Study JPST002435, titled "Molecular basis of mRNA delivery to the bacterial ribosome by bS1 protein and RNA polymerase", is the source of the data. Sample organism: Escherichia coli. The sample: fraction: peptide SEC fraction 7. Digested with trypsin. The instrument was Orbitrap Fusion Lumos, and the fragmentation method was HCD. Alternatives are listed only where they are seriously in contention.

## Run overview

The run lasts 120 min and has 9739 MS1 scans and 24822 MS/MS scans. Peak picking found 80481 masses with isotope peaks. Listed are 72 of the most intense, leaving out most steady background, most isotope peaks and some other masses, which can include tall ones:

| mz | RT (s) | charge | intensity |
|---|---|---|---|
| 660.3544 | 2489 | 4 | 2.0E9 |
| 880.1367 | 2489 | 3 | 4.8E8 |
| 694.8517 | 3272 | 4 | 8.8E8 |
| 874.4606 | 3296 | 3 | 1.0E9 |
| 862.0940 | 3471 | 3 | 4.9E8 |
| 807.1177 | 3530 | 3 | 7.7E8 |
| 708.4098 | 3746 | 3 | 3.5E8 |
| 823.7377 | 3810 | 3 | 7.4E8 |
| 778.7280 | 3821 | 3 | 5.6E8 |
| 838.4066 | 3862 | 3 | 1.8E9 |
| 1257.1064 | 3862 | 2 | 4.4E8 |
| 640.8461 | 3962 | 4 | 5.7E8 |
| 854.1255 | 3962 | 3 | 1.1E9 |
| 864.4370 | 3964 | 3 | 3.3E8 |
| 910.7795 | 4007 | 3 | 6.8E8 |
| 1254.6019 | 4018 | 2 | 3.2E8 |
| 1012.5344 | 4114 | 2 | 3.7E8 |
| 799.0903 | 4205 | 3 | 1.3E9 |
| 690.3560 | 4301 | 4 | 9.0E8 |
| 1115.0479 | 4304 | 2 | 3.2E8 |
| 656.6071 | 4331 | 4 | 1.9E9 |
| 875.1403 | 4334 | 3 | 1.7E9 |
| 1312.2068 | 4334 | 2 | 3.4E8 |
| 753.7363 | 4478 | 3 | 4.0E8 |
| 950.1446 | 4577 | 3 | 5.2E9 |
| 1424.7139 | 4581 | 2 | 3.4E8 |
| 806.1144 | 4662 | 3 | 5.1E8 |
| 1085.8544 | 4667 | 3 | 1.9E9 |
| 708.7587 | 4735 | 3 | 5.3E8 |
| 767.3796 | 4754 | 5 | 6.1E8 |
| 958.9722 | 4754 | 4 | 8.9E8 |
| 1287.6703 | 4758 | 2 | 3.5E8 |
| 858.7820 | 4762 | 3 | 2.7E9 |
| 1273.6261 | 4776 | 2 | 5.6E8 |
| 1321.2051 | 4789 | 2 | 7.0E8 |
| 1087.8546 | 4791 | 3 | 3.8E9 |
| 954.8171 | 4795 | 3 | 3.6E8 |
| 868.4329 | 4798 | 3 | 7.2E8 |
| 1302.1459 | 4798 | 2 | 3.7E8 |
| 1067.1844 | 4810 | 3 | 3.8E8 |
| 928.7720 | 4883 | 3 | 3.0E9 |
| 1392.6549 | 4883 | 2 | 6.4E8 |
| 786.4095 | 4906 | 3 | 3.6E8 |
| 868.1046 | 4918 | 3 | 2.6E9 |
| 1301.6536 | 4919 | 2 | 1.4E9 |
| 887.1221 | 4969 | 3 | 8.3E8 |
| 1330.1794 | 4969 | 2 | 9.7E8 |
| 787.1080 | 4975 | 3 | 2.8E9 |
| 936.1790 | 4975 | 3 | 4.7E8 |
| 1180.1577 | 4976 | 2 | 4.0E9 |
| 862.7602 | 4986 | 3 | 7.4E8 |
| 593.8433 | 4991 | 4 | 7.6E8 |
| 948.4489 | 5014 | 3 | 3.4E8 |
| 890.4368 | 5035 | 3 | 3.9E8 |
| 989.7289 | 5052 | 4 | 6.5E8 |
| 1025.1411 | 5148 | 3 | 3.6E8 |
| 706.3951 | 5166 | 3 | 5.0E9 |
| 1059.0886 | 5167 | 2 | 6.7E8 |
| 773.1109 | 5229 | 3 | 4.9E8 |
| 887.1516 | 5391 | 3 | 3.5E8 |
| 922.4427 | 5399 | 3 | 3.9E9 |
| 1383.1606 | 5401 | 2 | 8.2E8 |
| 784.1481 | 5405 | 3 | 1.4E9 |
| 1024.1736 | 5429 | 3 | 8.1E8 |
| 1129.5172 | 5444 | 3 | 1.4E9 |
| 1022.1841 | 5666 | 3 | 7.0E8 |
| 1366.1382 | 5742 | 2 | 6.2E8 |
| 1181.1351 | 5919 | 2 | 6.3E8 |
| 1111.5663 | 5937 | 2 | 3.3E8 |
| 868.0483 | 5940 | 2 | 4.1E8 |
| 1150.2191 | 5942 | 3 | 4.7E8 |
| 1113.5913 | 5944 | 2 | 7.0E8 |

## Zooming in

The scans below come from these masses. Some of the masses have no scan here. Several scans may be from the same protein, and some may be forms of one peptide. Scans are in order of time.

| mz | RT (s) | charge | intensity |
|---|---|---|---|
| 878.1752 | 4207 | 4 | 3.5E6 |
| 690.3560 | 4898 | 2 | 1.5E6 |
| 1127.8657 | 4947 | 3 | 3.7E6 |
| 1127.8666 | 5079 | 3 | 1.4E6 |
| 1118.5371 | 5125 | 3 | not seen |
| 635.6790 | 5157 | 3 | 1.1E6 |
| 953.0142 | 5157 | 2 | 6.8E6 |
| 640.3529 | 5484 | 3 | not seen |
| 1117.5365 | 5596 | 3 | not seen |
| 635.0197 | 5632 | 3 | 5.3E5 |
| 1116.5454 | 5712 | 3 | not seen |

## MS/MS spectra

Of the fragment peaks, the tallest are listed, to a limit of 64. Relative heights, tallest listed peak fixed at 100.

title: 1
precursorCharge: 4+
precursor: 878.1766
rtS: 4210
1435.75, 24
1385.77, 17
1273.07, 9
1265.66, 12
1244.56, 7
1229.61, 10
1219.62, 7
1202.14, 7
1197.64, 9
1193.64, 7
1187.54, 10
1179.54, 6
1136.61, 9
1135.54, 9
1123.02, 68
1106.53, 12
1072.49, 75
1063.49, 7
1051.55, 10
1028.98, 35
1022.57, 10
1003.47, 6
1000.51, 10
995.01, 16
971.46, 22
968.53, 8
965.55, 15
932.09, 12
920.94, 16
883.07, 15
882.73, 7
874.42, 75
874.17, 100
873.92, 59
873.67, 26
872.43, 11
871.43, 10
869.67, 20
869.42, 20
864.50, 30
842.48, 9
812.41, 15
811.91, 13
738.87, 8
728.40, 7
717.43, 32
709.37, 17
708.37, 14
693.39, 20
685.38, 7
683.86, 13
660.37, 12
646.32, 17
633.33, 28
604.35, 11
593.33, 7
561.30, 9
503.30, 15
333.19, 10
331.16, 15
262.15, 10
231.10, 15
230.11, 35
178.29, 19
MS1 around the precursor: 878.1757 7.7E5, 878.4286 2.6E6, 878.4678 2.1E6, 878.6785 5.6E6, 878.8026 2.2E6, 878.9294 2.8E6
Explained peaks: y5 (646.32), y9 (1106.53), y10 +I (1219.62), y14++ (811.91), y15++ +W[Dioxidation] (920.94), y16++ +T (971.46), y17++ +D (1028.98), y18++ +S (1072.49), y19++ +T (1123.02), y20++ +E (1187.54), y21++ +N (1244.56), y22++ +G (1273.07), y23+++ +T (882.73), b4 (503.30), b5 +T (604.35), b6 +L (717.43), b7 +F (864.50), b8 +T (965.55), b9 +G (1022.57), b10 +N (1136.61), b11 +E (1265.66), b11++ (633.33), b12++ +T (683.86), y7-NH3 (871.43), y18-H2O++ (1063.49), prec-H2O++++ (873.67), prec-NH3++++ (873.92), ET internal (231.10), y14++ iso1 (812.41), y7-NH3 iso1 (872.43), prec-NH3++++ iso1 (874.17), prec-NH3++++ iso2 (874.42), y23+++ iso1 (883.07)
Best hit: KNFITLFTGNETSDTW[Dioxidation]FNAAIAM[Oxidation]NKPWSEK
Estimated confidence: 90%
Could also be: -

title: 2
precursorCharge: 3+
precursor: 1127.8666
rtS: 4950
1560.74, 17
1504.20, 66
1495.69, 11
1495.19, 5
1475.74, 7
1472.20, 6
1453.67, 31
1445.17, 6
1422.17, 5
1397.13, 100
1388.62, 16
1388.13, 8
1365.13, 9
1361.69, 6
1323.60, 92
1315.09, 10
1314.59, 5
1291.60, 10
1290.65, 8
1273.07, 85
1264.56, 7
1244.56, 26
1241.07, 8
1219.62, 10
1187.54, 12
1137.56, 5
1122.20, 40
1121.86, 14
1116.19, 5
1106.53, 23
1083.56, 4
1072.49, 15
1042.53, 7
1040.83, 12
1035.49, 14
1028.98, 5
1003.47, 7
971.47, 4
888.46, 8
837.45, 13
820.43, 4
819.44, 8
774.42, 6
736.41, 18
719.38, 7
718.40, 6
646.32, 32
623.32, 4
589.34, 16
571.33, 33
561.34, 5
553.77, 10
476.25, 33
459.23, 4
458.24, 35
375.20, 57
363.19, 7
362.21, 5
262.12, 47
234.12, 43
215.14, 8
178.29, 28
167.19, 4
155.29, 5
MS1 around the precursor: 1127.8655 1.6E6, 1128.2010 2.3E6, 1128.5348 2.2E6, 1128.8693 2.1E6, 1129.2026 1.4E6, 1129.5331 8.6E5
Compared with scan 1, this peptide measures about 128.10 Da lighter. Recurring here: that scan's y9, y10, y16++, y17++, y18++, y20++, y21++ and y22++. Moved by the same mass: that scan's b4 to 375.20 (b3 here), b5 to 476.25 (b4 here), b6 to 589.34 (b5 here), b7 to 736.41 (b6 here), b8 to 837.45 (b7 here).
Explained peaks: y3 +SEK (363.19), y5 +PW (646.32), y6 +K (774.42), y7 +N (888.46), y8 +M[Oxidation] (1035.49), y9 +A (1106.53), y9++ (553.77), y10 +I (1219.62), y11 +A (1290.65), y12 +A (1361.69), y13 +N (1475.74), y16++ +TW[Dioxidation]F (971.47), y17++ +D (1028.98), y18++ +S (1072.49), y20++ +ET (1187.54), y21++ +N (1244.56), y22++ +G (1273.07), y23++ +T (1323.60), y24++ +F (1397.13), y25++ +L (1453.67), y26++ +T (1504.20), y27++ +I (1560.74), y27+++ (1040.83), b2 +NF (262.12), b3 +I (375.20), b4 +T (476.25), b5 +L (589.34), b6 +F (736.41), b7 +T (837.45), b10 +GNE (1137.56), y9-CH4SO (1042.53), y22-CH4SO++ (1241.07), y22-NH3++ (1264.56), y23-CH4SO++ (1291.60), y23-H2O++ (1314.59), y23-NH3++ (1315.09), y24-CH4SO++ (1365.13), y24-H2O++ (1388.13), y24-NH3++ (1388.62), y25-NH3++ (1445.17), y26-CH4SO++ (1472.20), y26-H2O++ (1495.19), y26-NH3++ (1495.69), b4-H2O (458.24), b4-NH3 (459.23), b5-H2O (571.33), b6-H2O (718.40), b6-NH3 (719.38), b7-H2O (819.44), b7-NH3 (820.43), a2 (234.12), a5 (561.34), prec-H2O+++ (1121.86), prec-NH3+++ (1122.20), IT internal (215.14), FIT internal (362.21)
Best hit: NFITLFTGNETSDTW[Dioxidation]FNAAIAM[Oxidation]NKPWSEK
Estimated confidence: 85%
Could also be: another sequence or form (15%)

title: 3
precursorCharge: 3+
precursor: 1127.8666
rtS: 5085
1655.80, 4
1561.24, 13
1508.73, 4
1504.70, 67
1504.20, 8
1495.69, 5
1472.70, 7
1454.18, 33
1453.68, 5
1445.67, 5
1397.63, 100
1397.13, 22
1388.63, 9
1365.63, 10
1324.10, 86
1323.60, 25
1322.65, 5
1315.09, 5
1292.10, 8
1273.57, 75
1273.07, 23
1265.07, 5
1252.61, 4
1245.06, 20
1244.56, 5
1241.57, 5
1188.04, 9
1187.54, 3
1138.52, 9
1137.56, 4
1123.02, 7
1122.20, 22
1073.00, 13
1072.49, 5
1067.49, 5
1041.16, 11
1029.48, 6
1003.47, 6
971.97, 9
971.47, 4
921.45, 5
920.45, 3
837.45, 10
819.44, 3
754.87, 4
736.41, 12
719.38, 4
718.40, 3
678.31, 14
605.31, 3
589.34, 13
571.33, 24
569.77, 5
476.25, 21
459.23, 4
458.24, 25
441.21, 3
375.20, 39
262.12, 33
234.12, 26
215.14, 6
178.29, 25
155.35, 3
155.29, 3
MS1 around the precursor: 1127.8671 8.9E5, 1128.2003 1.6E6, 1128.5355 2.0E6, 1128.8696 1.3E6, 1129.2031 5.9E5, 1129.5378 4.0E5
The same precursor as scan 2, but 2 min later. A modification may sit on another residue here, which would move the fragments between the two sites. Recurring here: that scan's y18++, y20++, y21++, y22++, y23++, y24++, y25++ and y26++.
Explained peaks: y5 (678.31), y7 +NK (920.45), y8 +M[Oxidation] (1067.49), y9 +A (1138.52), y9++ (569.77), y11 +AI (1322.65), y16++ (971.47), y18++ +SD (1072.49), y19++ +T (1123.02), y20++ +E (1187.54), y21++ +N (1244.56), y22++ +G (1273.07), y23++ +T (1323.60), y24++ +F (1397.13), y25++ +L (1453.68), y26++ +T (1504.20), b2 +NF (262.12), b3 +I (375.20), b4 +T (476.25), b5 +L (589.34), b6 +F (736.41), b7 +T (837.45), b10 +GNE (1137.56), y23-NH3++ (1315.09), y24-NH3++ (1388.63), y26-NH3++ (1495.69), b4-H2O (458.24), b4-NH3 (459.23), b5-H2O (571.33), b6-H2O (718.40), b6-NH3 (719.38), b7-H2O (819.44), a2 (234.12), prec-NH3+++ (1122.20), IT internal (215.14), y18++ iso1 (1073.00), y20++ iso1 (1188.04)
Best hit: NFITLFTGNETSDTWFNAAIAM[Oxidation]NKPW[Dioxidation]SEK
Estimated confidence: 85%
Could also be: another sequence or form (15%)

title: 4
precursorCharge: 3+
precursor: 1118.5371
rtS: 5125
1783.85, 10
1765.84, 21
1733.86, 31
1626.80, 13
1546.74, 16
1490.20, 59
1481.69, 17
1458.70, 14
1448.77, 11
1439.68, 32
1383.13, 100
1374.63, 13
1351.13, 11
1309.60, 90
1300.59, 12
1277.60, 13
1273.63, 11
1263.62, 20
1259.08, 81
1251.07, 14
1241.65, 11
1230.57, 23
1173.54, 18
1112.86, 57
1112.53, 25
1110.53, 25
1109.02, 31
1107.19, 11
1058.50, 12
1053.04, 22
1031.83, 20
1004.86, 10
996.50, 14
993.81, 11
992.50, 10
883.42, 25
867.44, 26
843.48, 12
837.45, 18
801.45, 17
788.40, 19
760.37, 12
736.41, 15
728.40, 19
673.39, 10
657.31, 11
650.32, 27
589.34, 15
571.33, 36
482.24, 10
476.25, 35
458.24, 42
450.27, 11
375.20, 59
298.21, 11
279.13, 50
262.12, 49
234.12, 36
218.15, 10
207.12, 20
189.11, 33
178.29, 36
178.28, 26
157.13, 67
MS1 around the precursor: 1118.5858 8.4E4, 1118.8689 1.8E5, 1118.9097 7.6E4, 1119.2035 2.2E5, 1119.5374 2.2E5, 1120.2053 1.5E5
Explained peaks: y5 (650.32), y9 (1110.53), y14 (1626.80), y18++ (1058.50), y19++ +T (1109.02), y20++ +E (1173.54), y21++ +N (1230.57), y22++ +G (1259.08), y23++ +T (1309.60), y24++ +F (1383.13), y25++ +L (1439.68), y26++ +T (1490.20), y26+++ (993.81), y27++ +I (1546.74), b2 +NF (262.12), b3 +I (375.20), b4 +T (476.25), b5 +L (589.34), b6 +F (736.41), b7 +T (837.45), y23-CH4SO++ (1277.60), y23-H2O++ (1300.59), y24-CH4SO++ (1351.13), y24-NH3++ (1374.63), y26-NH3++ (1481.69), b4-H2O (458.24), b5-H2O (571.33), a2 (234.12), prec-H2O+++ (1112.53), prec-NH3+++ (1112.86)
Best hit: NFITLFTGNETSDTWFNAAIAM[Oxidation]NKPW[Trp->Kynurenin]SEK
Estimated confidence: 35%
Could also be: another sequence or form (65%)

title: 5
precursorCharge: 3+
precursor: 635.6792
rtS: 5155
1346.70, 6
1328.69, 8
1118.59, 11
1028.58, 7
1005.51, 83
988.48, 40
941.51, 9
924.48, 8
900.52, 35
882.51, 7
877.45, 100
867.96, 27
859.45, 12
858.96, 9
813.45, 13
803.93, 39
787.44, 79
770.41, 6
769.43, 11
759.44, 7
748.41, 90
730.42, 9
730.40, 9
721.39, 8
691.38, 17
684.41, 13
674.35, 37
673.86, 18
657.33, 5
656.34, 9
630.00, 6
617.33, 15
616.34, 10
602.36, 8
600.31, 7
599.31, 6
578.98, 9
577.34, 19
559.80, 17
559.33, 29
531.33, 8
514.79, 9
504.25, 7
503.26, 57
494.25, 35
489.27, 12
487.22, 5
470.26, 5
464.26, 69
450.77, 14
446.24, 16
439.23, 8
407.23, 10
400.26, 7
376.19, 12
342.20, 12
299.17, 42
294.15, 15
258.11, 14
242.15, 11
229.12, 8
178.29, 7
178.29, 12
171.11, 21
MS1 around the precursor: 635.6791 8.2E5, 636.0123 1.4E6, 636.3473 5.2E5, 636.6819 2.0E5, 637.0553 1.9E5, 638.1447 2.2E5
Explained peaks: y2 +M[Oxidation]K (294.15), y3 +L (407.23), y4 +G (464.26), y5 +I (577.34), y6 +N (691.38), y7 +G (748.41), y8 +E (877.45), y8++ (439.23), y9 +Q (1005.51), y9++ (503.26), y10 +I (1118.59), y10++ (559.80), y11++ +L (616.34), y12 +D (1346.70), y12++ (673.86), y13++ +L (730.40), y14++ +F (803.93), y15++ +Q (867.96), y15+++ (578.98), b2 +GL (171.11), b3 +Q (299.17), b4 +F (446.24), b5 +L (559.33), b6 +D (674.35), b7 +L (787.44), b8 +I (900.52), b9 +Q (1028.58), b12 +EGN (1328.69), y4-CH4SO (400.26), y7-CH4SO (684.41), y8-CH4SO (813.45), y9-CH4SO (941.51), y9-NH3 (988.48), y9-H2O++ (494.25), y13-H2O++ (721.39), y15-H2O++ (858.96), y15-NH3++ (859.45), b6-H2O (656.34), b6-NH3 (657.33), b7-H2O (769.43), b7-NH3 (770.41), b8-H2O (882.51), a5 (531.33), a7 (759.44), prec-NH3+++ (630.00), LD internal (229.12), LQ internal (242.15), QE internal (258.11), LDL internal (342.20), FLD internal (376.19), DLIQ internal (470.26), FLDL internal (489.27), QFLD internal (504.25)
Best hit: GLQFLDLIQEGNIGLM[Oxidation]K
Estimated confidence: 99%
Could also be: -

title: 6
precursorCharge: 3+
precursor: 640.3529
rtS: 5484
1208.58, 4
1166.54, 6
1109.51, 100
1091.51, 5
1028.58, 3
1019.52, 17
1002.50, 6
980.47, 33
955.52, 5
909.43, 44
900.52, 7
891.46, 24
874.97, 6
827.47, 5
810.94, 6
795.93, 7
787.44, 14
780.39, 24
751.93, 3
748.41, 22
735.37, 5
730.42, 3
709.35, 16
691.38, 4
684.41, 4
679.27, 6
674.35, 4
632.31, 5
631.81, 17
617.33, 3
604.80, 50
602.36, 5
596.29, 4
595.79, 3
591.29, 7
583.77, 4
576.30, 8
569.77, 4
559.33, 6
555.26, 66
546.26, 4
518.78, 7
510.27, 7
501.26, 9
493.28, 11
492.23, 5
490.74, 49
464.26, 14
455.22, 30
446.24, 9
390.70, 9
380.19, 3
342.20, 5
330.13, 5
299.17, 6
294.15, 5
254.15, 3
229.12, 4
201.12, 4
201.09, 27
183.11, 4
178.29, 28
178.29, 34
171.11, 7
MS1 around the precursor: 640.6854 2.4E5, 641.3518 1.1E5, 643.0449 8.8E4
Relative to scan 5, the neutral mass is about 14.02 Da heavier. Recurring here: scan 5's b6, b7, b8, b9, y2, y4, y6 and y7. Moved by the same mass, divided by the ion's charge: that scan's y8 to 891.46, y9 to 1019.52, y9++ to 510.27, y14++ to 810.94, y15++ to 874.97.
Explained peaks: y2 +M[Oxidation]K (294.15), y4 +GL (464.26), y6 +NI (691.38), y7 +G (748.41), y8 +E[Methyl] (891.46), y9 +Q (1019.52), y9++ (510.27), y14++ (810.94), y15++ +Q (874.97), b2 +GL (171.11), b3 +Q (299.17), b4 +F (446.24), b5 +L (559.33), b6 +D (674.35), b7 +L (787.44), b8 +I (900.52), b9 +Q (1028.58), y7-CH4SO (684.41), y8-CH4SO (827.47), y9-CH4SO (955.52), y9-NH3 (1002.50), y9-H2O++ (501.26), LDL internal (342.20)
Best hit: GLQFLDLIQE[Methyl]GNIGLM[Oxidation]K
Estimated confidence: 90%
Could also be: -

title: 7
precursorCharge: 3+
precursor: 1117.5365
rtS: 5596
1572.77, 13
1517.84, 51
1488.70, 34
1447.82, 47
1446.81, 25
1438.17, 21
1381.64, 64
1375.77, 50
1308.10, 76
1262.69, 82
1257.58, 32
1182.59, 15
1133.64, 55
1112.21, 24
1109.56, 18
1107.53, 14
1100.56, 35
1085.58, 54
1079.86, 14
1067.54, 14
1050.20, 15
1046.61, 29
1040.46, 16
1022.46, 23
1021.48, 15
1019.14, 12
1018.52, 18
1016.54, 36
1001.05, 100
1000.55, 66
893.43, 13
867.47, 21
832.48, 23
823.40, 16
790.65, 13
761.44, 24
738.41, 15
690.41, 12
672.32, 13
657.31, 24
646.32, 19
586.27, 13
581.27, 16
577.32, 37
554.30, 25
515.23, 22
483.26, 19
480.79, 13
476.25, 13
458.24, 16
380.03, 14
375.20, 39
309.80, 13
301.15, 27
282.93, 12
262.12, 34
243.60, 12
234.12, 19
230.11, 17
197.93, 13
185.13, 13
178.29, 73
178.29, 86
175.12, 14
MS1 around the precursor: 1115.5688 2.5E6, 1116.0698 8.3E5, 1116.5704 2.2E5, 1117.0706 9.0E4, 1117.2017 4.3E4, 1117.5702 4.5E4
Compared with scan 2, this peptide measures about 30.99 Da lighter. Shared peaks include scan 2's b2, b3, b4 and y5. Moved by the same mass, divided by the ion's charge: scan 2's y22++ to 1257.58, y23++ to 1308.10, y24++ to 1381.64, y25++ to 1438.17, y26++ to 1488.70.
Explained peaks: y5 (646.32), y9 (1107.53), y22++ (1257.58), y23++ +T (1308.10), y24++ +F (1381.64), y25++ +L (1438.17), y26++ +T (1488.70), b2 +NF (262.12), b3 +I (375.20), b4 +T (476.25), b4-H2O (458.24), a2 (234.12)
Best hit: NFITLFTGNETSDTWFNAAIAM[Oxidation]N[Deamidated]KPWSEK
Estimated confidence: 50%
Could also be: NFITLFTGNETSDTWFN[Deamidated]AAIAM[Oxidation]NKPWSEK (25%); another sequence or form (25%)
These differ only in where the modification sits.

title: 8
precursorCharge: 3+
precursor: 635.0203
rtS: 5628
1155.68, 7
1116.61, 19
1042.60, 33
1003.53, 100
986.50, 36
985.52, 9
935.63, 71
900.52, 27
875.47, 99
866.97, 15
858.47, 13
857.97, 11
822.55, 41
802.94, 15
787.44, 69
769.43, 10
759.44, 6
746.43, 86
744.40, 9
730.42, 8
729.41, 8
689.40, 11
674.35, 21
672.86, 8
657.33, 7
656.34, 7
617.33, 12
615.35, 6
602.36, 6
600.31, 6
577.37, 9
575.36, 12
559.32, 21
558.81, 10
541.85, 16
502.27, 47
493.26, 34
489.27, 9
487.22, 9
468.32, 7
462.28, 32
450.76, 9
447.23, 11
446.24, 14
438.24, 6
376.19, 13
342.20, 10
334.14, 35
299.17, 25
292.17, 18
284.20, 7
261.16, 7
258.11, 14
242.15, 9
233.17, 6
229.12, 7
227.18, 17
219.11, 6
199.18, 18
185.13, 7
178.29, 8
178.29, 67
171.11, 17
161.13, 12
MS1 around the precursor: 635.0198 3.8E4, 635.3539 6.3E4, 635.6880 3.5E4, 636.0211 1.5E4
Explained peaks: no assignments
Best hit: none found

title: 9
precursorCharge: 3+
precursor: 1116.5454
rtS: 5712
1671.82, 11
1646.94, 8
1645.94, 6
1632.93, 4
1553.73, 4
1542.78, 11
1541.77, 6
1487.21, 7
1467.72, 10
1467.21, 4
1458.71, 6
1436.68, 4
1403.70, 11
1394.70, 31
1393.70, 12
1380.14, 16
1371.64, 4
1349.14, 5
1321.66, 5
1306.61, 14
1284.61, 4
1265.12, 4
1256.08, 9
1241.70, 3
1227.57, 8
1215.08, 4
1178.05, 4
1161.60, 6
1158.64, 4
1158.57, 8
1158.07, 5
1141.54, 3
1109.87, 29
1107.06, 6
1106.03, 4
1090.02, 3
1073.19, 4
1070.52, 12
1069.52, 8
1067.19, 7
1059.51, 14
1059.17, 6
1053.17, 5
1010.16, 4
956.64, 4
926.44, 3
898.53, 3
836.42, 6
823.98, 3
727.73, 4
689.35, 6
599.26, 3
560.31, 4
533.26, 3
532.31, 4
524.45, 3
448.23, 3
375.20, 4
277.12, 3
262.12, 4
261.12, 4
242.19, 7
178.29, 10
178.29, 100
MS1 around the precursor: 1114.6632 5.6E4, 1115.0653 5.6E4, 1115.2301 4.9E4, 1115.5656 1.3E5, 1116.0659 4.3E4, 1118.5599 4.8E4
Explained peaks: y19++ (1106.03), y21++ +NE (1227.57), y22++ +G (1256.08), y23++ +T (1306.61), y24++ +F (1380.14), y25++ +L (1436.68), y26++ +T (1487.21), b2 +NF (262.12), b3 +I (375.20), y24-NH3++ (1371.64)
Best hit: NFITLFTGNETSDTWFNAAIAMNKPWSE[Methyl]K
Estimated confidence: 25%
Could also be: NFITLFTGNETSD[Methyl]TWFNAAIAMNKPWSEK (10%); another sequence or form (65%)
These differ only in where the modification sits.

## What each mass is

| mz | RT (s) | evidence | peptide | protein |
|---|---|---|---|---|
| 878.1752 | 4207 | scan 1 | KNFITLFTGNETSDTW[Dioxidation]FNAAIAM[Oxidation]NKPWSEK | rpoD |
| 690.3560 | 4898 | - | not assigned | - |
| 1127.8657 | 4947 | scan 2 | NFITLFTGNETSDTW[Dioxidation]FNAAIAM[Oxidation]NKPWSEK | rpoD |
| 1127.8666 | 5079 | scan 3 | NFITLFTGNETSDTWFNAAIAM[Oxidation]NKPW[Dioxidation]SEK | rpoD |
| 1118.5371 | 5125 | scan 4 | NFITLFTGNETSDTWFNAAIAM[Oxidation]NKPW[Trp->Kynurenin]SEK (only a guess) | rpoD, if the peptide is right |
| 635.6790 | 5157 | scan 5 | GLQFLDLIQEGNIGLM[Oxidation]K | rpoD |
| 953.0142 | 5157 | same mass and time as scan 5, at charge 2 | GLQFLDLIQEGNIGLM[Oxidation]K | rpoD |
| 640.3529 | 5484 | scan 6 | GLQFLDLIQE[Methyl]GNIGLM[Oxidation]K | rpoD |
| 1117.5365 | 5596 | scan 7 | NFITLFTGNETSDTWFNAAIAM[Oxidation]N[Deamidated]KPWSEK (uncertain) | rpoD, if the peptide is right |
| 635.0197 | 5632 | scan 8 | not assigned | - |
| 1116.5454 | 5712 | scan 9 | NFITLFTGNETSDTWFNAAIAMNKPWSE[Methyl]K (only a guess) | rpoD, if the peptide is right |

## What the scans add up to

- Scans 1, 2, 3, 5 and 6: 3 peptides of RNA polymerase sigma factor RpoD (rpoD, P00579). These scans cover residues 300-329 and 398-414 of its 613 residues. Scans 4, 7 and 9 may belong here too.